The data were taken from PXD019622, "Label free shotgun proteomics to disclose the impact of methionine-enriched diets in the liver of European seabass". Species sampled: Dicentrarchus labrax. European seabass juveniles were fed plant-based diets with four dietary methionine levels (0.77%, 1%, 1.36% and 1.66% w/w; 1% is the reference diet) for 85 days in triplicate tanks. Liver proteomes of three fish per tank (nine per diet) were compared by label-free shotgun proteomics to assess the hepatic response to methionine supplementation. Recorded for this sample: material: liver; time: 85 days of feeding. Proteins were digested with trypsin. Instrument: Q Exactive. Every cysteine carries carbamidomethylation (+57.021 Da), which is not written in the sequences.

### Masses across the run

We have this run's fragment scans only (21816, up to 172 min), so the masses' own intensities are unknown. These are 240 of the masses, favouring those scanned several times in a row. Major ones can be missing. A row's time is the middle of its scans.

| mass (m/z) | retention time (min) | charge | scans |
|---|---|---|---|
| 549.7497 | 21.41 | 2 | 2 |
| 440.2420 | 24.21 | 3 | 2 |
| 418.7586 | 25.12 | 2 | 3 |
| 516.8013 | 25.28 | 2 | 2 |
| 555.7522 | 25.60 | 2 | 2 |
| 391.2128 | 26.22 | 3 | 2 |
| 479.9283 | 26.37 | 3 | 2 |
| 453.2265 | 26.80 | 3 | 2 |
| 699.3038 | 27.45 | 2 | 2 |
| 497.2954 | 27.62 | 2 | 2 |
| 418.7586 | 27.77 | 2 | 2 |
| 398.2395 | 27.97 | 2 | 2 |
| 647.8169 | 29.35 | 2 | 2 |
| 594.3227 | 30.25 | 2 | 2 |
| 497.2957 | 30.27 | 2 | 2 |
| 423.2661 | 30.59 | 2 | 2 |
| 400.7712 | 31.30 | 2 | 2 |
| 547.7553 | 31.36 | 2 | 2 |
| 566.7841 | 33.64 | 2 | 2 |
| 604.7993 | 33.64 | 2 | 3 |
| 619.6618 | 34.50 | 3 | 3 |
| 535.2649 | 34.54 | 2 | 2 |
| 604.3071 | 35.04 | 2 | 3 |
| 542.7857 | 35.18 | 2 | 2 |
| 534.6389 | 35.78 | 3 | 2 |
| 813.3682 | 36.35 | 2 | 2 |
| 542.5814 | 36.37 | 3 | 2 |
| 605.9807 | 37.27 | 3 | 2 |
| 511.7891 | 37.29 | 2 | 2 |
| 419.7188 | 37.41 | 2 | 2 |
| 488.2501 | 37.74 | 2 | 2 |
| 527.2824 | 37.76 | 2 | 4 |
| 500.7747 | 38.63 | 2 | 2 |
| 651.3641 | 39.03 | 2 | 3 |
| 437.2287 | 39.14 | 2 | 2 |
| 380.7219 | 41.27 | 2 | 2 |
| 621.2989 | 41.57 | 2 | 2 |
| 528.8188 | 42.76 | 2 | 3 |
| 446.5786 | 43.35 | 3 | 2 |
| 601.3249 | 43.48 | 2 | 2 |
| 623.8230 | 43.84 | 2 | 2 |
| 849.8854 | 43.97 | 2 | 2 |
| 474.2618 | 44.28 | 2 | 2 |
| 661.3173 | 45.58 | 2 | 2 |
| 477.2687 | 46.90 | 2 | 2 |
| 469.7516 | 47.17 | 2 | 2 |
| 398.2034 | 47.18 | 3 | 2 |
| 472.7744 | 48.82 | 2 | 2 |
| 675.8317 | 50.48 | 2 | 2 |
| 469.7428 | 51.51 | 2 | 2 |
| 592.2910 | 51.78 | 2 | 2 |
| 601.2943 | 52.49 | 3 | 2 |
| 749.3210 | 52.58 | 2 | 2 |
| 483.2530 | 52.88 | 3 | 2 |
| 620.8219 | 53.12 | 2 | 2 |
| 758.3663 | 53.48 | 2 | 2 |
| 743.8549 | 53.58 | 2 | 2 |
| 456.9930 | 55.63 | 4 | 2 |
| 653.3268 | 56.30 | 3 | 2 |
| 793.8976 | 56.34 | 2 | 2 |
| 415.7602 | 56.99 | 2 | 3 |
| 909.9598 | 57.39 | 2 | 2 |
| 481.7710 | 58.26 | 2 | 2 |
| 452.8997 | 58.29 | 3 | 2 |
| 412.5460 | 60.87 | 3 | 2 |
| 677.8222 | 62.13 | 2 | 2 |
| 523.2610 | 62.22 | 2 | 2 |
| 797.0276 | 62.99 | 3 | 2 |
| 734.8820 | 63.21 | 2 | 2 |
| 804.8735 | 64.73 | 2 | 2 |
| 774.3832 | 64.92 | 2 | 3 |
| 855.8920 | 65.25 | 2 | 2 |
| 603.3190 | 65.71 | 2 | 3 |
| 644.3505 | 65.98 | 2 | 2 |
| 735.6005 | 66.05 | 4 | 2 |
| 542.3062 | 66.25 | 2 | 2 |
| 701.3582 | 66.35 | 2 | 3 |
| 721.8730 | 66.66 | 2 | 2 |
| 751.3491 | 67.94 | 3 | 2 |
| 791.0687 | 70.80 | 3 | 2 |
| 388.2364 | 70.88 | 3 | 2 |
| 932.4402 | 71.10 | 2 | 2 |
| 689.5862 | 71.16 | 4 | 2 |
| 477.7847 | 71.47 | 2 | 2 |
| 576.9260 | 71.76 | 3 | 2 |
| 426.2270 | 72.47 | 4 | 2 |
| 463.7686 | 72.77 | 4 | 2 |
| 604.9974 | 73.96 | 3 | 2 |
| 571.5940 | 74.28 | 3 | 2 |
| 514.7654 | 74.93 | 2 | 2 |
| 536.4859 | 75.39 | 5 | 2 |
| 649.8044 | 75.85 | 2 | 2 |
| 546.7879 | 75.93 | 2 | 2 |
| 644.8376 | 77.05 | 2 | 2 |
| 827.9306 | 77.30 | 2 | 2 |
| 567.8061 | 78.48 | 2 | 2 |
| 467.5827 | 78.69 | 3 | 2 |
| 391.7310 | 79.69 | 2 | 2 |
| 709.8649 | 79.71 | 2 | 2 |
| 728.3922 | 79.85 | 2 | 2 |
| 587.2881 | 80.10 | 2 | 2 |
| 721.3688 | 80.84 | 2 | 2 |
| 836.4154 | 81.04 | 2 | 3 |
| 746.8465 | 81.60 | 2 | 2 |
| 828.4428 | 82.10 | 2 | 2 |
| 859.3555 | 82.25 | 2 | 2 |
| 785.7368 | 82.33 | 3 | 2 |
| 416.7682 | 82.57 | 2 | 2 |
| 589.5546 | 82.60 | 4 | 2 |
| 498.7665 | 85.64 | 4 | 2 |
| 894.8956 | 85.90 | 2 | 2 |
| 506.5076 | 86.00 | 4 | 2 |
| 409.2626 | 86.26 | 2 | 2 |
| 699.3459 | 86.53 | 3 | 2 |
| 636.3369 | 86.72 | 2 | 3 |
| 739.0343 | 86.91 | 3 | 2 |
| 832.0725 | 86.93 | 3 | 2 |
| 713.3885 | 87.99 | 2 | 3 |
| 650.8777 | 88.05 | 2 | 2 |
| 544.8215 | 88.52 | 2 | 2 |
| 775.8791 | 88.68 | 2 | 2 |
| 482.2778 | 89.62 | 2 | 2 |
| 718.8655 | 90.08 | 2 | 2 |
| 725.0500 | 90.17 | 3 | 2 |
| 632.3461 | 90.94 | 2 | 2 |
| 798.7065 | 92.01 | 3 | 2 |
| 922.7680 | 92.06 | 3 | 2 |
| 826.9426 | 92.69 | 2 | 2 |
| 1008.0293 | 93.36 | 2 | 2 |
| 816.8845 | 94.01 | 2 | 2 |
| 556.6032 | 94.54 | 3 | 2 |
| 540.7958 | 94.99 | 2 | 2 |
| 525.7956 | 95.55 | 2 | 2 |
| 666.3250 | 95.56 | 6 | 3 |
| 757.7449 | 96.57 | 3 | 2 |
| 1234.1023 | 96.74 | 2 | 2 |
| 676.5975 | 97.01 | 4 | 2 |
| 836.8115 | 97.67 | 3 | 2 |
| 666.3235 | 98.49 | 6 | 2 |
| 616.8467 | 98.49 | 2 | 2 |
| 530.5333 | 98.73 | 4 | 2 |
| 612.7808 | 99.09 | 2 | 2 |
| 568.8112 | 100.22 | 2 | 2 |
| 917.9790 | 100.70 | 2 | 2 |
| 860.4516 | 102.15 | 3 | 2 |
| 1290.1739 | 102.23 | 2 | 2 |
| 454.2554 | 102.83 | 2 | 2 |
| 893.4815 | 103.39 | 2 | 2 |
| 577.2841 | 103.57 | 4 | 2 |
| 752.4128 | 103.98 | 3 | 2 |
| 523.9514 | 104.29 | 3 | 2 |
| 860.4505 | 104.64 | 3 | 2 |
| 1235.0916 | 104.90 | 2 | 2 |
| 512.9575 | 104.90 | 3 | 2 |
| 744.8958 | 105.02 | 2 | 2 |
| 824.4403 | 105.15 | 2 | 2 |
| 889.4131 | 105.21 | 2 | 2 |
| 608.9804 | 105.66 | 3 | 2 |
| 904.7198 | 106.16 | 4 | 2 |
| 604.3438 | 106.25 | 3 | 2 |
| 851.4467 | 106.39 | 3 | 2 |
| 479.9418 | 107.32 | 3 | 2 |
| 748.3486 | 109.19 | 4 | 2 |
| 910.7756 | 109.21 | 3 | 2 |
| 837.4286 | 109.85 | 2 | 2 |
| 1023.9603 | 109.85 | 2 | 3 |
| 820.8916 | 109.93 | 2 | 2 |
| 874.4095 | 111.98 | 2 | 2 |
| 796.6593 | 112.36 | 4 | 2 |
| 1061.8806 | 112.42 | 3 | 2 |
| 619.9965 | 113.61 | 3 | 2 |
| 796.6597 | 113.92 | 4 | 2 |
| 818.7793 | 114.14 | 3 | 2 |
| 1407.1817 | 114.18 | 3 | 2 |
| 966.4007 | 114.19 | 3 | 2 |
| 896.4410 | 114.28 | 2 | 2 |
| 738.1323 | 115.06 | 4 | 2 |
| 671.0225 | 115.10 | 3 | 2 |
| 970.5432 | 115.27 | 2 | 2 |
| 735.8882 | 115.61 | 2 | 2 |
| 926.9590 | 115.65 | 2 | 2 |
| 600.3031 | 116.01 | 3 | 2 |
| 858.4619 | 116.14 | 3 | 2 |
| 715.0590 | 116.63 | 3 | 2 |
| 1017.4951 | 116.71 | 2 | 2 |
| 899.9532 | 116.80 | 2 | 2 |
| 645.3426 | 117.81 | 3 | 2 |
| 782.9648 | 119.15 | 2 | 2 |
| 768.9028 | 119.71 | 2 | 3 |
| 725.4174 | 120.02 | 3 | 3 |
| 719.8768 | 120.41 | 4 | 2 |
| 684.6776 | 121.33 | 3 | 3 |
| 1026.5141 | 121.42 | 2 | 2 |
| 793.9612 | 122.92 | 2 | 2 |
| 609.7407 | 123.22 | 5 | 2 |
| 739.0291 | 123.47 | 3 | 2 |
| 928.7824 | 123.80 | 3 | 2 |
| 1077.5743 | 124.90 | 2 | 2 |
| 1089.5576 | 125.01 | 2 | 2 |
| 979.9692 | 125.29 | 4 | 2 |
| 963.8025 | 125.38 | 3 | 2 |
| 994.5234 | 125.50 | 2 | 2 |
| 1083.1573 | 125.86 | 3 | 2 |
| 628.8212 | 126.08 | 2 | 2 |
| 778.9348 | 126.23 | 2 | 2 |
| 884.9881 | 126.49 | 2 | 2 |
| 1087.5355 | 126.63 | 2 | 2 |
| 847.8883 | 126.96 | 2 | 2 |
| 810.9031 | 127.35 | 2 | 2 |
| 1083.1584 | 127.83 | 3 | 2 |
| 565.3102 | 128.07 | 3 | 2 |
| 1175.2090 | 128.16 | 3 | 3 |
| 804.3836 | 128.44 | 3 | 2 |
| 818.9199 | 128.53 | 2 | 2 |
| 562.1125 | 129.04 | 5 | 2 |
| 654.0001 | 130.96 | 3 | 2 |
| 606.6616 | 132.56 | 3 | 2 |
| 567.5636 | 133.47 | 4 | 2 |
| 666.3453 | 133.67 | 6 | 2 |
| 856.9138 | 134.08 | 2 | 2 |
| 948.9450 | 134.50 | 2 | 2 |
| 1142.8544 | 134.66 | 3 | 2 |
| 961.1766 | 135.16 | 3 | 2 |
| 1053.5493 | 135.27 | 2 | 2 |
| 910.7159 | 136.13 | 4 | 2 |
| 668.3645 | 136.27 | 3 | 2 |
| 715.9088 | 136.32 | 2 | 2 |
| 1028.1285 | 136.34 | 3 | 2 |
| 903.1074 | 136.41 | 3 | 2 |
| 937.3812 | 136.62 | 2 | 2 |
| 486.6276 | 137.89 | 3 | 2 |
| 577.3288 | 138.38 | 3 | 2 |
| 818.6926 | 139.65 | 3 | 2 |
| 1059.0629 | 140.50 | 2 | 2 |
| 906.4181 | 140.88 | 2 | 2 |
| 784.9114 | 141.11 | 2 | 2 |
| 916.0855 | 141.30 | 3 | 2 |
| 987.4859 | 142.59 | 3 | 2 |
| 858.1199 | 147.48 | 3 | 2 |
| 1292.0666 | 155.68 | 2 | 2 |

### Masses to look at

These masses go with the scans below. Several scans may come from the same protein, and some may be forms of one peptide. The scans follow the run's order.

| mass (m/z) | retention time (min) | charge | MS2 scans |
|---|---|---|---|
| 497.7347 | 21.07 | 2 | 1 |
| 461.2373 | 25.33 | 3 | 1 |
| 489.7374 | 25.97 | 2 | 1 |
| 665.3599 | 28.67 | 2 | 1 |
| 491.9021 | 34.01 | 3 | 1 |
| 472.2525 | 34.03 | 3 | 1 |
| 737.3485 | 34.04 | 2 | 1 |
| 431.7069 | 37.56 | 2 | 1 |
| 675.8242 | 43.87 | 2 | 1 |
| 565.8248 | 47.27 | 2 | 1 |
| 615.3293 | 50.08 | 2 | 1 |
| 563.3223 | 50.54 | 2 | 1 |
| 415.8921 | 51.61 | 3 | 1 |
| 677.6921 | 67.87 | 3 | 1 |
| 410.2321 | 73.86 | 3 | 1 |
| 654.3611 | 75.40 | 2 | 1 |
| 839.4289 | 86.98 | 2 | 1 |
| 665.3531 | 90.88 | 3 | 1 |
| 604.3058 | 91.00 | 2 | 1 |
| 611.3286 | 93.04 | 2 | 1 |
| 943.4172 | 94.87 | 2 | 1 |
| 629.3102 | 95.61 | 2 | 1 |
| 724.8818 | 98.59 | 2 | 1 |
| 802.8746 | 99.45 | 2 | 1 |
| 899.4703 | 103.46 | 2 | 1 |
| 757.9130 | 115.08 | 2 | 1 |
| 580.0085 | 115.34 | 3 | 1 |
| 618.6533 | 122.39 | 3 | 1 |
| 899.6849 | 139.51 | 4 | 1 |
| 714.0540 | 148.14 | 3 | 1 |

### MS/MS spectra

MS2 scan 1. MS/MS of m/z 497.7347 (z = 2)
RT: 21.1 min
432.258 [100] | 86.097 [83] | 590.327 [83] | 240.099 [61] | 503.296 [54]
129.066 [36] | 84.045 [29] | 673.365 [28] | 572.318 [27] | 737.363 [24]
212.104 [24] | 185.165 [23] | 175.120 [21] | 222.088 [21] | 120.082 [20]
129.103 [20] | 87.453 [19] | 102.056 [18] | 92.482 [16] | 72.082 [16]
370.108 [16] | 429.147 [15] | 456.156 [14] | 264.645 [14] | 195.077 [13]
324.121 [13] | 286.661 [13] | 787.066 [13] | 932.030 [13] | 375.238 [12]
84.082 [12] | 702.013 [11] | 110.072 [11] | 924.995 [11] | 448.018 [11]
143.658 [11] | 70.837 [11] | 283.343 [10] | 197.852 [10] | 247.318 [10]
Identified fragments: y1+ at 175.120, y3+ at 375.238, y4+ at 432.258, y5+ at 503.296, y6+ at 590.327, y7+ at 737.363, y6-H2O+ at 572.318, y6-H2O++ at 286.661, y7-CH4SO+ at 673.365, b2-H2O+ at 240.099, a1+ at 102.056, internal-AG at 129.066, Imm-E-H2O at 84.045, Imm-L/I at 86.097
Best match: EQM(+15.99)SAGSLR
Match confidence: firm, 99%
Protein: Probable imidazolonepropionase (amdhd1, A0A8P4KDE5)

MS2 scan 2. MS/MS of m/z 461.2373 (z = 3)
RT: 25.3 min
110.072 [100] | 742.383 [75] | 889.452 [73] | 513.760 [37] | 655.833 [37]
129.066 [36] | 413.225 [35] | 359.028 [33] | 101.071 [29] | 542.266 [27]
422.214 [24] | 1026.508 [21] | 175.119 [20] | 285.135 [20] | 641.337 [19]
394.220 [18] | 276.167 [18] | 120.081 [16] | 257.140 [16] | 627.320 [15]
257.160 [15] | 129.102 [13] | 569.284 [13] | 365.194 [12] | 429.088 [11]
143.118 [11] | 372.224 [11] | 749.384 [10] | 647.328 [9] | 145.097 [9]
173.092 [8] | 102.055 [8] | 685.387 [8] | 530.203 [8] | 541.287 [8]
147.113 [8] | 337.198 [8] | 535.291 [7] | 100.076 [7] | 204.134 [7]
Identified fragments: y1+ at 175.119, y2+ at 276.167, y3+ at 413.225, y4+ at 542.266, y5+ at 641.337, y6+ at 742.383, y7+ at 889.452, y8+ at 1026.508, y8++ at 513.760, y11++ at 627.320, y12++ at 655.833, b2+ at 129.066, a2+ at 101.071, internal-HF-CO at 257.140, internal-HF at 285.135, internal-GGIH at 365.194, Imm-E at 102.055, Imm-H at 110.072, Imm-F at 120.081
Best match: AGGGIHFTVEHTR
Match confidence: firm, 99%
Protein: Probable imidazolonepropionase (amdhd1, A0A8P4KDE5)

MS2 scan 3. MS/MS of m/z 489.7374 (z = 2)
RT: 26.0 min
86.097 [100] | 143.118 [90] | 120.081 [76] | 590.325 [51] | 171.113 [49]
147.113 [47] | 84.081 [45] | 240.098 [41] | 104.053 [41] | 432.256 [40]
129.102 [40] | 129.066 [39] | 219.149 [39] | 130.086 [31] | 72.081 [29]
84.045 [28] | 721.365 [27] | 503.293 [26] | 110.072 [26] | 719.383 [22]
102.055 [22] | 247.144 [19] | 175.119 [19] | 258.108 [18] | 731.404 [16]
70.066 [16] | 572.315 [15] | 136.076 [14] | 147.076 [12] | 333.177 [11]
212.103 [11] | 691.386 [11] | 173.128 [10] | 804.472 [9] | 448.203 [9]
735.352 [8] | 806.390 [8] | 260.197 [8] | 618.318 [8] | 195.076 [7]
Relative to scan 1, this peptide measures about 15.99 Da lighter. Recurring here: scan 1's y1+, y4+, y5+ and y6+. Moved by the same mass: that scan's y7+ to 721.365.
Identified fragments: y1+ at 175.119, y4+ at 432.256, y5+ at 503.293, y6+ at 590.325, y7+ at 721.365, b2+ at 258.108, y6-H2O+ at 572.315, b2-H2O+ at 240.098, a1+ at 102.055, Imm-E-H2O at 84.045, Imm-L/I at 86.097, Imm-M at 104.053
Best match: EQMSAGSLR
Match confidence: firm, 99%
Protein: Probable imidazolonepropionase (amdhd1, A0A8P4KDE5)

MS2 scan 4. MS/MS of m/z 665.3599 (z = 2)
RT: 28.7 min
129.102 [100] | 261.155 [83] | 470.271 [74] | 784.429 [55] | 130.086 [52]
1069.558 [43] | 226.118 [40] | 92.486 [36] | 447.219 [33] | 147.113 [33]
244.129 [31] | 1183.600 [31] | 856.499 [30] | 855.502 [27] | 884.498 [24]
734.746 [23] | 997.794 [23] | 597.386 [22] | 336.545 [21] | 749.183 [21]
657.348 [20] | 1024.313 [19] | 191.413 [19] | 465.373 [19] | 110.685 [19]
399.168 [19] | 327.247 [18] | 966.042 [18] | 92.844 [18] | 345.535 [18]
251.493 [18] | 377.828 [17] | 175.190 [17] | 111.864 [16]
Identified fragments: y1+ at 147.113, y2+ at 261.155, y4+ at 447.219, b4+ at 470.271, b7+ at 784.429, b10+ at 1069.558, b11+ at 1183.600, y1-H2O+ at 129.102, y1-NH3+ at 130.086, y2-NH3+ at 244.129, a3+ at 327.247
Best match: RVVDSLNVGENK
Match confidence: good, 90%
Protein: Collagen type VI alpha 3 chain (A0A8C4H2E7)

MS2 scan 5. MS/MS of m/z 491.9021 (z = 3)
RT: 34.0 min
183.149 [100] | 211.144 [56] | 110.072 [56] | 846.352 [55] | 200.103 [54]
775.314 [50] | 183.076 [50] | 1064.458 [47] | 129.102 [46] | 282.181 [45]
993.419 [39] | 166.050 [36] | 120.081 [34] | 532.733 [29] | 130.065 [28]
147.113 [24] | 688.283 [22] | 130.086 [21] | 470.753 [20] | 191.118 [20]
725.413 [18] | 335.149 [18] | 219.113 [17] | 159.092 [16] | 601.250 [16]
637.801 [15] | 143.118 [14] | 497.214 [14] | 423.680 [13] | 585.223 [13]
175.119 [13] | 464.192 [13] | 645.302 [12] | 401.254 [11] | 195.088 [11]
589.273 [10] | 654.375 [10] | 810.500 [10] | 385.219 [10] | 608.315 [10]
Identified fragments: y1+ at 175.119, y2+ at 335.149, y3+ at 464.192, y4+ at 601.250, y5+ at 688.283, y6+ at 775.314, y7+ at 846.352, y7++ at 423.680, y8+ at 993.419, y8++ at 497.214, y9+ at 1064.458, y9++ at 532.733, y10++ at 589.273, y11++ at 637.801, b2+ at 200.103, b2-NH3+ at 183.076, internal-PL-CO at 183.149, internal-AF-CO at 191.118, internal-PL at 211.144, internal-AF at 219.113, internal-PLA at 282.181, Imm-H at 110.072, Imm-F at 120.081
Best match: AQPLAFASSHECR
Match confidence: firm, 99%
Protein: Vitellogenin domain-containing protein (apobb.1, A0A8C4GX89)

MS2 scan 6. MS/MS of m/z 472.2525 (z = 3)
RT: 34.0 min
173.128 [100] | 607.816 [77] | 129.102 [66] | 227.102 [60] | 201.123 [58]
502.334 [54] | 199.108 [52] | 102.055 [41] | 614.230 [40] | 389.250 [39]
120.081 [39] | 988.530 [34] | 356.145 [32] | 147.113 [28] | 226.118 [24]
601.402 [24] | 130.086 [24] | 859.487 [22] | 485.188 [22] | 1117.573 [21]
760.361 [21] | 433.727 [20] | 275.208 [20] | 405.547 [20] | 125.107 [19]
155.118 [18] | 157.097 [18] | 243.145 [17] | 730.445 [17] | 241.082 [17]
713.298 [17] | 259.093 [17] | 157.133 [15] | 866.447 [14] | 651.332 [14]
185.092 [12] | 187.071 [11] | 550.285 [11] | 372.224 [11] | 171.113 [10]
Identified fragments: y1+ at 147.113, y2+ at 275.208, y3+ at 389.250, y4+ at 502.334, y5+ at 601.402, y6+ at 730.445, y7+ at 859.487, y8+ at 988.530, y9+ at 1117.573, y10++ at 607.816, y10+++ at 405.547, y11++ at 651.332, b2+ at 201.123, y1-H2O+ at 129.102, y1-NH3+ at 130.086, y3-NH3+ at 372.224, y9-H2O++ at 550.285, a2+ at 173.128, internal-SP-CO at 157.097, internal-SP at 185.092, internal-PE-CO at 199.108, internal-PE at 227.102, internal-EE-H2O at 241.082, internal-NK at 243.145, internal-EE at 259.093, internal-PEE at 356.145, internal-PEEE at 485.188, internal-PEEEE at 614.230, internal-PEEEEV at 713.298, Imm-E at 102.055
Best match: LSPEEEEVLNKK
Match confidence: firm, 99%
Protein: 40S ribosomal protein S8 (rps8a, A0A8C4IZ22)

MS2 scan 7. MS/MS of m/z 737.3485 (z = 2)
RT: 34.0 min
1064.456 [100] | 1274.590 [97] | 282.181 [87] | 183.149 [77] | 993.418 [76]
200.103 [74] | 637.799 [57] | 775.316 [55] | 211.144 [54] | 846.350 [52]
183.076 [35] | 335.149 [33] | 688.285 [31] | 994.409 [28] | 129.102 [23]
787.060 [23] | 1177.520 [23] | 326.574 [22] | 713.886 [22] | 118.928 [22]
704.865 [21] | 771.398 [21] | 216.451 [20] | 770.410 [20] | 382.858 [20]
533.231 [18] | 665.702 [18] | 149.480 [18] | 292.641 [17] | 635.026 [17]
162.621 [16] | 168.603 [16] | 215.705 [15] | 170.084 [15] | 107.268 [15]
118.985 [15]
Same neutral mass as scan 5, in a different charge state and at about the same time. The peaks in common include that scan's b2+, y2+, y5+, y6+, y7+, y8+, y9+ and y11++.
Identified fragments: y2+ at 335.149, y5+ at 688.285, y6+ at 775.316, y7+ at 846.350, y8+ at 993.418, y9+ at 1064.456, y11+ at 1274.590, y11++ at 637.799, b2+ at 200.103, b2-NH3+ at 183.076, internal-PL-CO at 183.149, internal-PL at 211.144, internal-PLA at 282.181
Best match: AQPLAFASSHECR
Match confidence: firm, 99%
Protein: Vitellogenin domain-containing protein (apobb.1, A0A8C4GX89)

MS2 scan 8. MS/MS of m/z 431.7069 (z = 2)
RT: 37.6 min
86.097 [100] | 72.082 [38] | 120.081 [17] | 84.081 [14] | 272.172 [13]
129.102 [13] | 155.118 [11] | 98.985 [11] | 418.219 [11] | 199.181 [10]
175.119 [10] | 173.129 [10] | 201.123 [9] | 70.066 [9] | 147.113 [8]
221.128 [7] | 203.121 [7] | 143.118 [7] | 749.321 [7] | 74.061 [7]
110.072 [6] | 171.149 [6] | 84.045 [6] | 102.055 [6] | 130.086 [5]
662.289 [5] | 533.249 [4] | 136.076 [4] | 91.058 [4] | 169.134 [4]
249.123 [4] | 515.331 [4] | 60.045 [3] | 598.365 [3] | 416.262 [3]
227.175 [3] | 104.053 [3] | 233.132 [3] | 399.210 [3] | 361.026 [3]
Identified fragments: y1+ at 175.119, y3+ at 418.219, y4+ at 533.249, y5+ at 662.289, y6+ at 749.321, b2+ at 201.123, a2+ at 173.129, Imm-S at 60.045, Imm-E-H2O at 84.045, Imm-L/I at 86.097, Imm-E at 102.055
Best match: LSEDGWR
Match confidence: firm, 99%
Protein: Alpha-galactosidase (LOC127367896, A0A8C4EKG7)

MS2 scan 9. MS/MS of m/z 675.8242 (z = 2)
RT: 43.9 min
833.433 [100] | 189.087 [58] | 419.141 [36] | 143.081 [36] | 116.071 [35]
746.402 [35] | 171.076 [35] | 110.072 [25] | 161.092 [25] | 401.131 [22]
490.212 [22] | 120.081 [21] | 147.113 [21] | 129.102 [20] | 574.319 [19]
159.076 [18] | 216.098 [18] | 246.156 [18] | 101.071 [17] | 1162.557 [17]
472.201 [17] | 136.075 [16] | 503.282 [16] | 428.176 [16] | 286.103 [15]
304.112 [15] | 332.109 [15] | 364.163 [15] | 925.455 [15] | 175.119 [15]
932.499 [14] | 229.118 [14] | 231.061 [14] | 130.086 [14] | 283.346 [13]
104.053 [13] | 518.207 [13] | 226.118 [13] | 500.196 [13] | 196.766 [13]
Identified fragments: y1+ at 147.113, y4+ at 503.282, y5+ at 574.319, y7+ at 746.402, y8+ at 833.433, y9+ at 932.499, y11+ at 1162.557, b2+ at 189.087, b3+ at 304.112, b4+ at 419.141, b5+ at 518.207, y1-H2O+ at 129.102, y1-NH3+ at 130.086, b2-H2O+ at 171.076, b3-H2O+ at 286.103, b4-H2O+ at 401.131, b5-H2O+ at 500.196, a2+ at 161.092, a5+ at 490.212, internal-AA at 143.081, internal-DD at 231.061, internal-TDD at 332.109, Imm-Q at 101.071
Best match: STDDVSTAADQLK
Match confidence: firm, 99%
Protein: Collagen type VI alpha 3 chain (A0A8C4H2E7)

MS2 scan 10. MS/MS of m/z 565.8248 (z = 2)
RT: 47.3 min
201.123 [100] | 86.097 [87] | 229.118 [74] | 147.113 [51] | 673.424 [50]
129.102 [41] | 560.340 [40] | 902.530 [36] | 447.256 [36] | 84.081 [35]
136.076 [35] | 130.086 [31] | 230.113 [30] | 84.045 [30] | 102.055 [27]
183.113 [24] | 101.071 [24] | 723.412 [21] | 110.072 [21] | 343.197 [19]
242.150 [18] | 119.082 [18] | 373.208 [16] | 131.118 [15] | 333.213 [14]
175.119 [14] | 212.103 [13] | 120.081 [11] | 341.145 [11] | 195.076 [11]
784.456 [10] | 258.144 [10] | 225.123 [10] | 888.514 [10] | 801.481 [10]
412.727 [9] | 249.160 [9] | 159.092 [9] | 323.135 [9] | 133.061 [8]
Identified fragments: y1+ at 147.113, y3+ at 333.213, y4+ at 447.256, y5+ at 560.340, y6+ at 673.424, y7+ at 801.481, y8+ at 902.530, b2+ at 229.118, y1-H2O+ at 129.102, y1-NH3+ at 130.086, y7-NH3+ at 784.456, a2+ at 201.123, internal-TQ-H2O at 212.103, internal-TQ at 230.113, internal-QL at 242.150, internal-TQL at 343.197, Imm-E-H2O at 84.045, Imm-K-NH3 at 84.081, Imm-L/I at 86.097, Imm-Q at 101.071, Imm-E at 102.055
Best match: VETQLINSVK
Match confidence: firm, 99%
Protein: Collagen type VI alpha 3 chain (A0A8C4H2E7)

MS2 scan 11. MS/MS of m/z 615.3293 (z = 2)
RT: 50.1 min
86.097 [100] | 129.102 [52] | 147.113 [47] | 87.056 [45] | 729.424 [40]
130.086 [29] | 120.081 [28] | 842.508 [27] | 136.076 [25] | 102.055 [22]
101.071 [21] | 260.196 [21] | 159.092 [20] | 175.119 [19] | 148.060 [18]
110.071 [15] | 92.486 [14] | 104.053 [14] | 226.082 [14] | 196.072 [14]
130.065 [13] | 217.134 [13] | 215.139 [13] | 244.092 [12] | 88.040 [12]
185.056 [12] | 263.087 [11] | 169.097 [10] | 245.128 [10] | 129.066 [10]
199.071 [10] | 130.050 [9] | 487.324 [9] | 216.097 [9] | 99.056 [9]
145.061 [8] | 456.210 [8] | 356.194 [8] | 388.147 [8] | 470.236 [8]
Identified fragments: y1+ at 147.113, y2+ at 260.196, y4+ at 487.324, y6+ at 729.424, y7+ at 842.508, b2+ at 145.061, b4+ at 388.147, y1-H2O+ at 129.102, y1-NH3+ at 130.086, internal-LNQ at 356.194, internal-LNQN at 470.236, Imm-L/I at 86.097, Imm-N at 87.056, Imm-Q at 101.071, Imm-E at 102.055
Best match: GSNELNQNLLK
Match confidence: firm, 99%
Protein: Aromatic-L-amino-acid decarboxylase (ddc, A0A8C4HUQ3)

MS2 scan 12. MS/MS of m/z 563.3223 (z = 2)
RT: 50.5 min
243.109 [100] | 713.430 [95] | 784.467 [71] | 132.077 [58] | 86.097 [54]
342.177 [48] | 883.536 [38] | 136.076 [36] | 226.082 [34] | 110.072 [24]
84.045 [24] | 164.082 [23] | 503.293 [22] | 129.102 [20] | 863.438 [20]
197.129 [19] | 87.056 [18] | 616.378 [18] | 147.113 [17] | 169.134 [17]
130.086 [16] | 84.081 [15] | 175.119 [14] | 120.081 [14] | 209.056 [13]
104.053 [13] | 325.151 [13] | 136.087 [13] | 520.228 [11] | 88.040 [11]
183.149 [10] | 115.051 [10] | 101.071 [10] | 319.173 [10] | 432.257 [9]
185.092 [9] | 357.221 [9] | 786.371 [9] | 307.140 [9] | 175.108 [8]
Identified fragments: y1+ at 175.119, y3+ at 319.173, y4+ at 432.257, y5+ at 503.293, y6+ at 616.378, y7+ at 713.430, y7++ at 357.221, y8+ at 784.467, y9+ at 883.536, b2+ at 243.109, b3+ at 342.177, b2-NH3+ at 226.082, b3-NH3+ at 325.151, a1+ at 87.056, Imm-Q-NH3 at 84.045, Imm-L/I at 86.097, Imm-Q at 101.071
Best match: NQVAPLAIGSR
Match confidence: firm, 99%
Protein: Collagen type VI alpha 3 chain (A0A8C4H2E7)

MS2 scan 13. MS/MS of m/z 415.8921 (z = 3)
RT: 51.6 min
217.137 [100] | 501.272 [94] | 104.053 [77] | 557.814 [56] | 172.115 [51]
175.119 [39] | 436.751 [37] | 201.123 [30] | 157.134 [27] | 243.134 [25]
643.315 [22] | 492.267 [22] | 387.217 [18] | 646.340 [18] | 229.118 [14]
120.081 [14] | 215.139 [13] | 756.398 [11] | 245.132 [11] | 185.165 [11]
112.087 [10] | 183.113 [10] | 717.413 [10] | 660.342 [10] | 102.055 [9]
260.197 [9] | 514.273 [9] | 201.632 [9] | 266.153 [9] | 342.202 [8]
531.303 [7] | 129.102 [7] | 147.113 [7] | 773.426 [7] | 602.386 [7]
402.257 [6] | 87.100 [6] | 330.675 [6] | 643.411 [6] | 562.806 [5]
Identified fragments: y1+ at 175.119, y3+ at 402.257, y3++ at 201.632, y4+ at 531.303, y4++ at 266.153, y5+ at 660.342, y5++ at 330.675, y6+ at 773.426, y6++ at 387.217, y7++ at 436.751, y8++ at 501.272, y9++ at 557.814, b2+ at 245.132, y4-NH3+ at 514.273, y5-NH3+ at 643.315, y6-NH3+ at 756.398, y8-H2O++ at 492.267, a2+ at 217.137, internal-EV-CO at 201.123, internal-LE-CO at 215.139, internal-EV at 229.118, internal-LE at 243.134, internal-LEV at 342.202, Imm-E at 102.055, Imm-M at 104.053, Imm-R-NH3 at 112.087
Best match: MLEVIEEARR
Match confidence: firm, 99%
Protein: Probable imidazolonepropionase (amdhd1, A0A8P4KDE5)

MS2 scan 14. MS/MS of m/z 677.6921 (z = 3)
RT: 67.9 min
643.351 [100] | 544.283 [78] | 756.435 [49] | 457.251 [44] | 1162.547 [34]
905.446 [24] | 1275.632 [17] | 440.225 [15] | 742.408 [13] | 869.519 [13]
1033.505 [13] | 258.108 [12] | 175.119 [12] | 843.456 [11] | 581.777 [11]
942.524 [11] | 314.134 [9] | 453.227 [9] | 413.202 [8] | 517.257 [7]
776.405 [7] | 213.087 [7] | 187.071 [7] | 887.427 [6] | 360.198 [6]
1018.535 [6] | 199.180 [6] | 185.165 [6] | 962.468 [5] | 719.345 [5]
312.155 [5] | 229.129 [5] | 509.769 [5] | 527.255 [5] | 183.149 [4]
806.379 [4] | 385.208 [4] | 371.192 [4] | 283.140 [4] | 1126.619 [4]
Identified fragments: y1+ at 175.119, y3+ at 360.198, y4+ at 457.251, y4++ at 229.129, y5+ at 544.283, y6+ at 643.351, y7+ at 756.435, y8+ at 869.519, y11+ at 1126.619, b3+ at 258.108, b7+ at 719.345, b8+ at 806.379, b9+ at 905.446, b9++ at 453.227, b10+ at 962.468, b11+ at 1033.505, b11++ at 517.257, b12+ at 1162.547, b12++ at 581.777, b13+ at 1275.632, y4-NH3+ at 440.225, y5-NH3+ at 527.255, b9-H2O+ at 887.427, internal-GE at 187.071, internal-PGQ at 283.140, internal-GAEL at 371.192
Best match: AGEPINHSVGAELLVSPGQR
Match confidence: firm, 99%
Protein: Thymidine phosphorylase (A0A8P4GJB3)

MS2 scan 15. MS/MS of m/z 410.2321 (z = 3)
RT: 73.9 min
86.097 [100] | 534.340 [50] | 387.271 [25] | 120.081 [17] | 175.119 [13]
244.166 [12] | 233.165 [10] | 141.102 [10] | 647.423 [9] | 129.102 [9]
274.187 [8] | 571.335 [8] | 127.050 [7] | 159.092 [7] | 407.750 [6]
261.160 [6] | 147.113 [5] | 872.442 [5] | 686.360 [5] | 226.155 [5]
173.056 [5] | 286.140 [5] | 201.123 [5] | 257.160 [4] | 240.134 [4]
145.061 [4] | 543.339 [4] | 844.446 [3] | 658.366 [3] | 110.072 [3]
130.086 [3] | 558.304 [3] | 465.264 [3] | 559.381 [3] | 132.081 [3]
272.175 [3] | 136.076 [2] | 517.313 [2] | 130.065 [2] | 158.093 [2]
Identified fragments: y1+ at 147.113, y2+ at 244.166, y7++ at 407.750, y8++ at 465.264, y9++ at 558.304, y1-H2O+ at 129.102, y1-NH3+ at 130.086, y2-H2O+ at 226.155, a2+ at 272.175, Imm-L/I at 86.097, Imm-F at 120.081, Imm-W at 159.092
Best match: IWDVRPFAPK
Match confidence: firm, 99%
Protein: U5 small nuclear ribonucleoprotein 40 kDa protein (snrnp40, A0A8C4EI41)

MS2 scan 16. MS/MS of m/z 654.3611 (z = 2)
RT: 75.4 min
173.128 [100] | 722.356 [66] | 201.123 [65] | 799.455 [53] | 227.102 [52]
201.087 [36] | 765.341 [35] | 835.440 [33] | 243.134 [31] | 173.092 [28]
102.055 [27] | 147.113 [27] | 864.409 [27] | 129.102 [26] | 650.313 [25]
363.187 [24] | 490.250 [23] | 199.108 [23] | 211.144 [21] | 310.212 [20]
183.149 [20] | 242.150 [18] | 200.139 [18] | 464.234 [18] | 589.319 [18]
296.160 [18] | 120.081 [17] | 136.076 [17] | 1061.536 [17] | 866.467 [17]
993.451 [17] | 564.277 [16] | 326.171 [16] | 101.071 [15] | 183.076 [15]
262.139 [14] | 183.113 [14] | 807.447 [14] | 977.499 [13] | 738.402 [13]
Identified fragments: y1+ at 147.113, y6+ at 738.402, y7+ at 866.467, b2+ at 201.123, y1-H2O+ at 129.102, y8-NH3+ at 977.499, b2-H2O+ at 183.113, a2+ at 173.128, Imm-Q at 101.071, Imm-E at 102.055, Imm-F at 120.081
Best match: TVLQQTFLTEK
Match confidence: good, 90%
Protein: Plectin b (plecb, A0A8C4DZ82)
Likely also present: GHRIEEIPEVPLVVEDK (3+), giving y2+ at 262.139, y4+ at 490.250, y5+ at 589.319, b6+ at 722.356, y7+ at 799.455, b7+ at 835.440, b9+ at 1061.536

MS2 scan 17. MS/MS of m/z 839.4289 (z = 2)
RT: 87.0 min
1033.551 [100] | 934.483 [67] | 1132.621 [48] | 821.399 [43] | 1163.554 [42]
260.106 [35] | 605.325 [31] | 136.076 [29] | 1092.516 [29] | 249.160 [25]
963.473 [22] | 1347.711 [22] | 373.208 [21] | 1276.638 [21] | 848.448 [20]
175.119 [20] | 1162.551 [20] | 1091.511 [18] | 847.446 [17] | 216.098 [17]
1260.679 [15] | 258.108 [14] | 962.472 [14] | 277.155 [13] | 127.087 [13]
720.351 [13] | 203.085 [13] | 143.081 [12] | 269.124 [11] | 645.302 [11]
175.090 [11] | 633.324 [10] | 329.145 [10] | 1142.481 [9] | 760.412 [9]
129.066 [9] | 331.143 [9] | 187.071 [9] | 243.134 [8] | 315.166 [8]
Identified fragments: y1+ at 175.119, y5+ at 605.325, y6+ at 720.351, y7+ at 821.399, y8+ at 934.483, y9+ at 1033.551, y10+ at 1132.621, y11+ at 1260.679, y12+ at 1347.711, b2+ at 203.085, b3+ at 260.106, b4+ at 331.143, b7+ at 645.302, a2+ at 175.090, internal-GA at 129.066, internal-SQ at 216.098, internal-SQV at 315.166
Best match: AMGASQVVITDLSTER
Match confidence: firm, 99%
Protein: Sorbitol dehydrogenase (sord, A0A8P4KBR3)

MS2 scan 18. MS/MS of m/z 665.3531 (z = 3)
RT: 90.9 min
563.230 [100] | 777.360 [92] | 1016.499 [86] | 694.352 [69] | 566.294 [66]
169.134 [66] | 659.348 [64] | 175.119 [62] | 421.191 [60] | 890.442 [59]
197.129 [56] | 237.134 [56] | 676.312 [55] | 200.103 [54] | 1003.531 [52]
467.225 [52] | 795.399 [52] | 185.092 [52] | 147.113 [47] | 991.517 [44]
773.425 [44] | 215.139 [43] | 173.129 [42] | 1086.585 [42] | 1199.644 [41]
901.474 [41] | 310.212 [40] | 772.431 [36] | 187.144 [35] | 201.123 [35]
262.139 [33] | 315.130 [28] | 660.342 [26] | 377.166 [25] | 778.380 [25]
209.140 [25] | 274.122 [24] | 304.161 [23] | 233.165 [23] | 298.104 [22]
Identified fragments: y1+ at 147.113, y2+ at 262.139, y3+ at 377.166, y5+ at 563.230, y6+ at 676.312, y7+ at 777.360, y8+ at 890.442, y9+ at 1003.531, y11+ at 1199.644, b2+ at 237.134, b4+ at 467.225, b5+ at 566.294, b6+ at 694.352, b7+ at 795.399, b9+ at 991.517, b10-H2O+ at 1086.585, a2+ at 209.140, prec-H2O+++ at 659.348, internal-PV-CO at 169.134, internal-VT-CO at 173.129, internal-LT-CO at 187.144, internal-PV at 197.129, internal-VT at 201.123, internal-LT at 215.139, internal-PVL at 310.212
Best match: HVTEVQTPVLLTLGEDDK
Match confidence: firm, 99%
Protein: acylaminoacyl-peptidase (A0A8C4H2E9)

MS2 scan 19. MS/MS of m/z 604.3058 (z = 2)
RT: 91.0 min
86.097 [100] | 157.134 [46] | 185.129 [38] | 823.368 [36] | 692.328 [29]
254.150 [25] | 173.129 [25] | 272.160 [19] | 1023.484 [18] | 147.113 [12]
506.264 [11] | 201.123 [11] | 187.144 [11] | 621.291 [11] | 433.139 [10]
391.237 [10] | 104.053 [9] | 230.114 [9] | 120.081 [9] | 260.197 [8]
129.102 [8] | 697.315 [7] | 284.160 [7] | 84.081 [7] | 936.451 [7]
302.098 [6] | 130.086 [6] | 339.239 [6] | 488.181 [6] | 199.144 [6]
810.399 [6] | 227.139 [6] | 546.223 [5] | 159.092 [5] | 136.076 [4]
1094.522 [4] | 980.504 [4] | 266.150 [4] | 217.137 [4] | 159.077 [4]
Identified fragments: y1+ at 147.113, y2+ at 260.197, y3+ at 391.237, y4+ at 506.264, y5+ at 621.291, y6+ at 692.328, y7+ at 823.368, y8+ at 936.451, y9+ at 1023.484, y10+ at 1094.522, b2+ at 185.129, b3+ at 272.160, y1-H2O+ at 129.102, y1-NH3+ at 130.086, b3-H2O+ at 254.150, a2+ at 157.134, internal-AS at 159.077, internal-SL-CO at 173.129, internal-SL at 201.123, internal-ADD at 302.098, internal-MADD at 433.139, Imm-K-NH3 at 84.081, Imm-L/I at 86.097, Imm-M at 104.053
Best match: LASLMADDMLK
Match confidence: firm, 99%
Protein: 2-amino-3-ketobutyrate coenzyme A ligase, mitochondrial (gcat, A0A8P4GJ67)

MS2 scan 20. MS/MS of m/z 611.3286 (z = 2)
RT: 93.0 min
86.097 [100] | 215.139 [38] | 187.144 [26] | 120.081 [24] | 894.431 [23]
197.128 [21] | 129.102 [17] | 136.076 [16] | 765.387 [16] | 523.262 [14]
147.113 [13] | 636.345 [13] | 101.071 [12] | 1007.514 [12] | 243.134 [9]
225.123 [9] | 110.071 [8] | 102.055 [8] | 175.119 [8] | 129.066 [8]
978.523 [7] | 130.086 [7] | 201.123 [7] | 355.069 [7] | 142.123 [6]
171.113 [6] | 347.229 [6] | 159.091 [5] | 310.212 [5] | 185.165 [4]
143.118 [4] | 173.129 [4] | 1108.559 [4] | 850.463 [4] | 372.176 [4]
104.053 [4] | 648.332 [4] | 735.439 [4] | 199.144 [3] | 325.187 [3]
Identified fragments: y1+ at 175.119, y4+ at 523.262, y5+ at 636.345, y6+ at 765.387, y7+ at 894.431, y8+ at 1007.514, y9+ at 1108.559, b2+ at 215.139, b2-H2O+ at 197.128, b3-H2O+ at 310.212, a2+ at 187.144, internal-IE-H2O at 225.123, internal-IE at 243.134, internal-IEE at 372.176, Imm-L/I at 86.097, Imm-E at 102.055, Imm-Y at 136.076
Best match: ITIEELYNAR
Match confidence: firm, 99%
Protein: Plectin b (plecb, A0A8C4DZ82)

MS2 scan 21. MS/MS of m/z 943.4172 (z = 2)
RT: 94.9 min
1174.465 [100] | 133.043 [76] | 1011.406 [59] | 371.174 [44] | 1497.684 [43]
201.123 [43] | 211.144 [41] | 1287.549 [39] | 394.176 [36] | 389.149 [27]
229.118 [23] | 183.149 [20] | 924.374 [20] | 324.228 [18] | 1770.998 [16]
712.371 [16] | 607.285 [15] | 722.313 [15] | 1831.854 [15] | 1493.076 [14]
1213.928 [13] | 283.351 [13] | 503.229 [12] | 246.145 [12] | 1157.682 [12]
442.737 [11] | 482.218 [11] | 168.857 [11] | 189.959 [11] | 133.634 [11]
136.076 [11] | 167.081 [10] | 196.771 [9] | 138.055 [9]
Identified fragments: y3+ at 394.176, y5+ at 607.285, y6+ at 722.313, y8+ at 924.374, y9+ at 1011.406, y10+ at 1174.465, y11+ at 1287.549, y13+ at 1497.684, b2+ at 229.118, b3+ at 389.149, b6+ at 712.371, a2+ at 201.123, internal-PL-CO at 183.149, internal-PL at 211.144, internal-PLL at 324.228, internal-ICP at 371.174, Imm-C(cam) at 133.043, Imm-Y at 136.076
Best match: DICPLLYSSDDNVCSK
Match confidence: firm, 99%
Protein: Nuclear pore complex protein Nup155 (nup155, A0A8C4EXC7)

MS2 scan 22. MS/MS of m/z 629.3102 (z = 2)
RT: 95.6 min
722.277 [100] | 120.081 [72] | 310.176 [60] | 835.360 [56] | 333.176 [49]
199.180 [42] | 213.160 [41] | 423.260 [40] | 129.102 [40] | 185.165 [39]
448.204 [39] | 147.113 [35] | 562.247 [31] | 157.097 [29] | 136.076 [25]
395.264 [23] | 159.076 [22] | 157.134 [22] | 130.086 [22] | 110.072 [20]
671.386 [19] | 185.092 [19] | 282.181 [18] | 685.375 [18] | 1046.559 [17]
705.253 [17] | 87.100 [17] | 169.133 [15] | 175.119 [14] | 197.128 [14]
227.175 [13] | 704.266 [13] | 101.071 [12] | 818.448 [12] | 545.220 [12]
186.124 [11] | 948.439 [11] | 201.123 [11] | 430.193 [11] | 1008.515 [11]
Identified fragments: y1+ at 147.113, y3+ at 333.176, y4+ at 448.204, y5+ at 562.247, y6+ at 722.277, y7+ at 835.360, y8+ at 948.439, b3+ at 310.176, b4+ at 423.260, y1-H2O+ at 129.102, y1-NH3+ at 130.086, y4-H2O+ at 430.193, y5-NH3+ at 545.220, y6-H2O+ at 704.266, y6-NH3+ at 705.253, a3+ at 282.181, a4+ at 395.264, internal-VL-CO at 185.165, internal-LI-CO at 199.180, internal-VL at 213.160, internal-LI at 227.175, Imm-Q at 101.071
Best match: (-17.03)-QVVLICNDGEK
Match confidence: firm, 99%
Protein: Probable imidazolonepropionase (amdhd1, A0A8P4KDE5)

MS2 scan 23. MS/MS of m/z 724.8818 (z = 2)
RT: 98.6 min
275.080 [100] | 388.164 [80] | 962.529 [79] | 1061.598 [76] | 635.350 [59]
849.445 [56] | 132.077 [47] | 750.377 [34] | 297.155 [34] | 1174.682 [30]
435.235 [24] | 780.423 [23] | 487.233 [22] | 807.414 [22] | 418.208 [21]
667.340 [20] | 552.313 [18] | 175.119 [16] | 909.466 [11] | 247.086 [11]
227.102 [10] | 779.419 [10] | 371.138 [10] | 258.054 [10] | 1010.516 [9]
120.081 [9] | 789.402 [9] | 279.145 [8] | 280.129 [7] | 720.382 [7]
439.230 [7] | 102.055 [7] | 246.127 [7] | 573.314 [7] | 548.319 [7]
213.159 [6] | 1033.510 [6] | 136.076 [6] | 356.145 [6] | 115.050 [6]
Identified fragments: y1+ at 175.119, y3+ at 435.235, y4+ at 548.319, y5+ at 635.350, y6+ at 750.377, y7+ at 849.445, y8+ at 962.529, y9+ at 1061.598, y10+ at 1174.682, b2+ at 275.080, b3+ at 388.164, b4+ at 487.233, y3-NH3+ at 418.208, b2-NH3+ at 258.054, b3-NH3+ at 371.138, a2+ at 247.086, internal-IV at 213.159, Imm-Y at 136.076
Best match: NCIVIVDSLPYR
Match confidence: firm, 99%
Protein: 40S ribosomal protein S8 (rps8a, A0A8C4IZ22)
Likely also present: RPGVYFSPEETELDLTYR (3+), giving y3+ at 439.230, y4+ at 552.313, b5+ at 573.314, y5+ at 667.340, b6+ at 720.382, y6+ at 780.423, b7+ at 807.414, y7+ at 909.466, y8+ at 1010.516, b9+ at 1033.510

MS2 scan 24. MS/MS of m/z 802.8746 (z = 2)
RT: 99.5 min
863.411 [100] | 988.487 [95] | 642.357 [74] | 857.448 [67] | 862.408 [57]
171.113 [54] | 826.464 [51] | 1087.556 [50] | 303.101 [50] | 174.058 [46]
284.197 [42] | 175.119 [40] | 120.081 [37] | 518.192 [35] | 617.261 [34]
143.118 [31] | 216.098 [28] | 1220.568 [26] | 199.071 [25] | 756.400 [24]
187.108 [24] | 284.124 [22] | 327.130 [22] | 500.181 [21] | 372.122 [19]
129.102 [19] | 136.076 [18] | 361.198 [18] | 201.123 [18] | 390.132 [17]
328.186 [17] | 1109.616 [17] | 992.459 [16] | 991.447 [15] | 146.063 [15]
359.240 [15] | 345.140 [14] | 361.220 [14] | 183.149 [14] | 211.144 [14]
Identified fragments: y1+ at 175.119, y3+ at 359.240, y6+ at 642.357, y7+ at 756.400, y8+ at 857.448, y9+ at 988.487, y10+ at 1087.556, b1+ at 174.058, b2+ at 303.101, b3+ at 390.132, b4+ at 518.192, b5+ at 617.261, b3-H2O+ at 372.122, b4-H2O+ at 500.181, a1+ at 146.063, internal-SQ at 216.098, internal-PGE at 284.124, internal-ESQ-H2O at 327.130, internal-ESQ at 345.140
Best match: (+42.01)-MESQVMTNPGEIAR
Match confidence: firm, 99%
Protein: acylaminoacyl-peptidase (A0A8C4H2E9)
Likely also present: AVLVDLEPGTMDSVR (2+), giving b2+ at 171.113, b3+ at 284.197, y3+ at 361.220, y8+ at 862.408, y9+ at 991.447

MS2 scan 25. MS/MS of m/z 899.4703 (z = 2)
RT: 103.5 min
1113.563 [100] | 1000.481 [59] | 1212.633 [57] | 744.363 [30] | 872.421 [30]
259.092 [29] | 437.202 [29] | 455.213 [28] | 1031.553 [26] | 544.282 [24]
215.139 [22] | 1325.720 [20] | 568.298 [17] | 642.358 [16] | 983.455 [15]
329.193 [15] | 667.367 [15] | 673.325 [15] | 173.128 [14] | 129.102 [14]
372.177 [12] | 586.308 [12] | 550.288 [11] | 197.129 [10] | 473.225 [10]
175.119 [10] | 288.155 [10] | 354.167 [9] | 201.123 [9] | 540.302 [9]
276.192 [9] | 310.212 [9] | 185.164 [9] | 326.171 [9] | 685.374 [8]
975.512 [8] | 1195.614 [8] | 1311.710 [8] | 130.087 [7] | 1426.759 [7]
Identified fragments: y1+ at 175.119, y3+ at 329.193, y5+ at 544.282, y6+ at 673.325, y7+ at 744.363, y8+ at 872.421, y9+ at 1000.481, y10+ at 1113.563, y11+ at 1212.633, y12+ at 1325.720, y13+ at 1426.759, b2+ at 259.092, b3+ at 372.177, b4+ at 473.225, b5+ at 586.308, b6+ at 685.374, y9-NH3+ at 983.455, y11-NH3+ at 1195.614, b3-H2O+ at 354.167, b4-H2O+ at 455.213, b5-H2O+ at 568.298, b6-H2O+ at 667.367, internal-LT-H2O at 197.129, internal-LT at 215.139
Best match: EELTLVLQQAESQGPR
Match confidence: firm, 99%
Protein: Collagen type VI alpha 3 chain (A0A8C4H2E7)

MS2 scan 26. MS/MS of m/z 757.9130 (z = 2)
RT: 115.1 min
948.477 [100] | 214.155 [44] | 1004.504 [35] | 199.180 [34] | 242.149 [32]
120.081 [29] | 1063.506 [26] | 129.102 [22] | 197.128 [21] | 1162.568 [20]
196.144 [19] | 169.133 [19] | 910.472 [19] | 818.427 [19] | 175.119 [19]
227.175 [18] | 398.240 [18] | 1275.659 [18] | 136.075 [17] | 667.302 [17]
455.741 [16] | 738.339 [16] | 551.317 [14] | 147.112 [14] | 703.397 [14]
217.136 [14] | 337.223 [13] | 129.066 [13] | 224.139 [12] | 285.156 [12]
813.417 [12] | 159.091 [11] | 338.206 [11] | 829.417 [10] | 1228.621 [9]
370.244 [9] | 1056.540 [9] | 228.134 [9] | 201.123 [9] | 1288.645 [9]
Identified fragments: y1+ at 147.112, y7+ at 703.397, y8+ at 818.427, y9+ at 1004.504, y12+ at 1288.645, b2+ at 227.175, b4+ at 398.240, y1-H2O+ at 129.102, a2+ at 199.180, a4+ at 370.244, internal-LGN at 285.156, Imm-W at 159.091
Best match: ILGNIWDGSLAVEK
Match confidence: good, 90%
Protein: Nuclear pore complex protein Nup155 (nup155, A0A8C4EXC7)
Likely also present: QIIVDPLAFSEER (2+), giving y1+ at 175.119, b2+ at 242.149, y5+ at 667.302, y6+ at 738.339, y8+ at 948.477, y9+ at 1063.506, y10+ at 1162.568, y11+ at 1275.659

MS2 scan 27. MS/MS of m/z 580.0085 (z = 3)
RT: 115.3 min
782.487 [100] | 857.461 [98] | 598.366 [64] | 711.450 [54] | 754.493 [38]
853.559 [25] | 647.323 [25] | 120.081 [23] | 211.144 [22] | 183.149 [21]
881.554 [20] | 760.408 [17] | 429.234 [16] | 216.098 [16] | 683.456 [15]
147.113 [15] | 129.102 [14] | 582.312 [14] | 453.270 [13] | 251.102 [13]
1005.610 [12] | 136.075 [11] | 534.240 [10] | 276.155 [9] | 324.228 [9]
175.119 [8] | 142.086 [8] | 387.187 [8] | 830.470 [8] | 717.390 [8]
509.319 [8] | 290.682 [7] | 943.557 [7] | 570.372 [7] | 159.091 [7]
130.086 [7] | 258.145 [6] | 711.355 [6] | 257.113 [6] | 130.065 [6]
Identified fragments: y1+ at 147.113, y2+ at 276.155, y4+ at 534.240, y5+ at 647.323, y6+ at 760.408, y7+ at 857.461, y7++ at 429.234, b6+ at 598.366, b7+ at 711.450, b8+ at 782.487, b9+ at 881.554, y1-H2O+ at 129.102, y1-NH3+ at 130.086, y2-H2O+ at 258.145, y3-H2O+ at 387.187, b5-H2O+ at 509.319, b6-H2O++ at 290.682, a6+ at 570.372, a7+ at 683.456, a8+ at 754.493, a9+ at 853.559, internal-PL-CO at 183.149, internal-PL at 211.144, internal-PLL at 324.228, internal-PLLE at 453.270, internal-PLLEE at 582.312, internal-PLLEEE at 711.355
Best match: RGIISALAVPLLEEEK
Match confidence: firm, 99%
Protein: Vitellogenin domain-containing protein (apobb.1, A0A8C4GX89)

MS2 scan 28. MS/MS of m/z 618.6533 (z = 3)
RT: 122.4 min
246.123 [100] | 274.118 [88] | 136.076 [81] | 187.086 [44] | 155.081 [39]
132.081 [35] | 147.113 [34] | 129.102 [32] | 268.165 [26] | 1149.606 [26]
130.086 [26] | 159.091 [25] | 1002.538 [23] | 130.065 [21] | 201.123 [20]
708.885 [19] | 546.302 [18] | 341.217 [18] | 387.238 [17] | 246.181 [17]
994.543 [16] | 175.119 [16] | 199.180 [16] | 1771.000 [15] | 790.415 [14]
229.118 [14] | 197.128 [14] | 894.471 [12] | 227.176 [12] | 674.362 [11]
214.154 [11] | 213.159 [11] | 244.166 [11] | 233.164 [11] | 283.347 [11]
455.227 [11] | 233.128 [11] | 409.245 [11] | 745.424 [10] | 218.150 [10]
Identified fragments: y1+ at 147.113, y2+ at 246.181, y3+ at 409.245, y4+ at 546.302, y5+ at 674.362, y8+ at 1002.538, y9+ at 1149.606, y12++ at 708.885, y13++ at 790.415, b2+ at 274.118, y1-H2O+ at 129.102, y1-NH3+ at 130.086, a2+ at 246.123, internal-PG at 155.081, internal-PGL at 268.165, Imm-Y at 136.076, Imm-W at 159.091
Best match: SWYPGLFSQIQHYVK isolated at M+1
Match confidence: firm, 99%
Protein: alpha-mannosidase (man2c1, A0A8C4I753)

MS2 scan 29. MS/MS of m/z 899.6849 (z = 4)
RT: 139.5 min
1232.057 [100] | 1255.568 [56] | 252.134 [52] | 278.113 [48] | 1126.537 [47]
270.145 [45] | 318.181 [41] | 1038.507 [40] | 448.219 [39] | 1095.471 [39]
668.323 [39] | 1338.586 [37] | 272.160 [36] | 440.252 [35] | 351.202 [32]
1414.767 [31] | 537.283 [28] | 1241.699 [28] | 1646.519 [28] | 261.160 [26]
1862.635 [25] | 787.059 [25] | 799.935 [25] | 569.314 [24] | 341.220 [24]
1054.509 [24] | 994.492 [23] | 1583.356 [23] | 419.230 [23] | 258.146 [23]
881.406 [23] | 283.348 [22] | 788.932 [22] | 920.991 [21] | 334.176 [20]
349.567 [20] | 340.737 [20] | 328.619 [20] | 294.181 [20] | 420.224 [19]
Identified fragments: none
Best match: unidentified

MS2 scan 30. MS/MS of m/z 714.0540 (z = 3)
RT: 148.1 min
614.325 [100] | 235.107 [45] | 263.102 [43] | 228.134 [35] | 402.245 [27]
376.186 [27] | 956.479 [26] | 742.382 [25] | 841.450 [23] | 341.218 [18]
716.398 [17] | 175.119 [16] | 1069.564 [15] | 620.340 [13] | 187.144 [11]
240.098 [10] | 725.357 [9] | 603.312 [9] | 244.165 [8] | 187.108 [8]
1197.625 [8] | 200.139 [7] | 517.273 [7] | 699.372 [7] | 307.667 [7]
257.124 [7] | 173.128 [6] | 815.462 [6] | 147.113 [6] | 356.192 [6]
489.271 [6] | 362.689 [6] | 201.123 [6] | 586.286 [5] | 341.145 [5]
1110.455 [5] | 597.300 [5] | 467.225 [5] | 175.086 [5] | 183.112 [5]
Identified fragments: y1+ at 175.119, y3+ at 402.245, y4+ at 517.273, y5+ at 614.325, y5++ at 307.667, y6+ at 742.382, y7+ at 841.450, y8+ at 956.479, y9+ at 1069.564, y10+ at 1197.625, b2+ at 263.102, b3+ at 376.186, b4+ at 489.271, b5+ at 603.312, b6+ at 716.398, b7+ at 815.462, y5-NH3+ at 597.300, y6-NH3+ at 725.357, y6-H2O++ at 362.689, b5-NH3+ at 586.286, b6-NH3+ at 699.372, a2+ at 235.107, internal-LN-CO at 200.139, internal-LN at 228.134, internal-QQ at 257.124, internal-QPD at 341.145, internal-ILN at 341.218, internal-VQQ at 356.192
Best match: DFILNIVQQLDVQPDQVR
Match confidence: firm, 99%
Protein: Collagen type VI alpha 3 chain (A0A8C4H2E7)

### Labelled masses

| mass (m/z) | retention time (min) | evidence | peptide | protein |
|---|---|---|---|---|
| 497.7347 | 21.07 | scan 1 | EQM(+15.99)SAGSLR | amdhd1 |
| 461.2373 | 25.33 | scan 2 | AGGGIHFTVEHTR | amdhd1 |
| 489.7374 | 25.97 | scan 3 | EQMSAGSLR | amdhd1 |
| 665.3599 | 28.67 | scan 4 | RVVDSLNVGENK | Collagen type VI alpha 3 chain (A0A8C4H2E7) |
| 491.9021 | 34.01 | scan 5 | AQPLAFASSHECR | apobb.1 |
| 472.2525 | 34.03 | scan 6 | LSPEEEEVLNKK | rps8a |
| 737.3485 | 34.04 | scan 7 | AQPLAFASSHECR | apobb.1 |
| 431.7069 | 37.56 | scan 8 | LSEDGWR | Alpha-galactosidase (A0A8C4EKG7) |
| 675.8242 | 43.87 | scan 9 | STDDVSTAADQLK | Collagen type VI alpha 3 chain (A0A8C4H2E7) |
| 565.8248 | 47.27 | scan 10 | VETQLINSVK | Collagen type VI alpha 3 chain (A0A8C4H2E7) |
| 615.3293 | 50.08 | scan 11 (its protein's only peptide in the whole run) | GSNELNQNLLK | ddc (rests on one peptide) |
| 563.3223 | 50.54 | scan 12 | NQVAPLAIGSR | Collagen type VI alpha 3 chain (A0A8C4H2E7) |
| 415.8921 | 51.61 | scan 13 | MLEVIEEARR | amdhd1 |
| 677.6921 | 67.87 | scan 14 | AGEPINHSVGAELLVSPGQR | Thymidine phosphorylase (A0A8P4GJB3) |
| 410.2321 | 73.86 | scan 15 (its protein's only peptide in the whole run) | IWDVRPFAPK | snrnp40 (rests on one peptide) |
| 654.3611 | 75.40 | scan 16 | TVLQQTFLTEK | plecb |
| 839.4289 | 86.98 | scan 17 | AMGASQVVITDLSTER | sord |
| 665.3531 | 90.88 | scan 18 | HVTEVQTPVLLTLGEDDK | acylaminoacyl-peptidase (A0A8C4H2E9) |
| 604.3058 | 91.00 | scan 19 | LASLMADDMLK | gcat |
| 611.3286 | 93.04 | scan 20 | ITIEELYNAR | plecb |
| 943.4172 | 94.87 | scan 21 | DICPLLYSSDDNVCSK | nup155 |
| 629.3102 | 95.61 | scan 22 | (-17.03)-QVVLICNDGEK | amdhd1 |
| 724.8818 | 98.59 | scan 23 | NCIVIVDSLPYR | rps8a |
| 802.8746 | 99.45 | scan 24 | (+42.01)-MESQVMTNPGEIAR | acylaminoacyl-peptidase (A0A8C4H2E9) |
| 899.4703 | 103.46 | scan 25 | EELTLVLQQAESQGPR | Collagen type VI alpha 3 chain (A0A8C4H2E7) |
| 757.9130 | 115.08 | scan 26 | ILGNIWDGSLAVEK | nup155 |
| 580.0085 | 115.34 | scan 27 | RGIISALAVPLLEEEK | apobb.1 |
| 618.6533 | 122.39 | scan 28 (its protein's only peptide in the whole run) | SWYPGLFSQIQHYVK isolated at M+1 | man2c1 (rests on one peptide) |
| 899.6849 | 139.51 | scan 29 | not assigned | - |
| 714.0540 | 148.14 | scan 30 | DFILNIVQQLDVQPDQVR | Collagen type VI alpha 3 chain (A0A8C4H2E7) |

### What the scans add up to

- Scans 1, 2, 3, 13 and 22: 4 peptides of Probable imidazolonepropionase (amdhd1, A0A8P4KDE5). These scans cover residues 14-24, 115-127, 169-178 and 217-225 of its 432 residues.
- Scans 4, 9, 10, 12, 25 and 30: 6 peptides of Collagen type VI alpha 3 chain (A0A8C4H2E7). These scans cover residues 820-835, 861-872, 1160-1172, 1174-1184, 1213-1222 and 1269-1286 of its 2961 residues.
- Scans 5, 7 and 27: 2 peptides of Vitellogenin domain-containing protein (apobb.1, A0A8C4GX89). These scans cover residues 146-161 and 1829-1841 of its 3807 residues.
- Scans 6 and 23: 2 peptides of 40S ribosomal protein S8 (rps8a, A0A8C4IZ22). These scans cover residues 102-113 and 132-143 of its 211 residues.
- Scans 16 and 20: 2 peptides of Plectin b (plecb, A0A8C4DZ82). These scans cover residues 3624-3634 and 4776-4785 of its 5660 residues.
- Scans 18 and 24: 2 peptides of acylaminoacyl-peptidase (A0A8C4H2E9). These scans cover residues 1-14 and 647-664 of its 720 residues.
- Scans 21 and 26: 2 peptides of Nuclear pore complex protein Nup155 (nup155, A0A8C4EXC7). These scans cover residues 658-671 and 844-859 of its 1375 residues.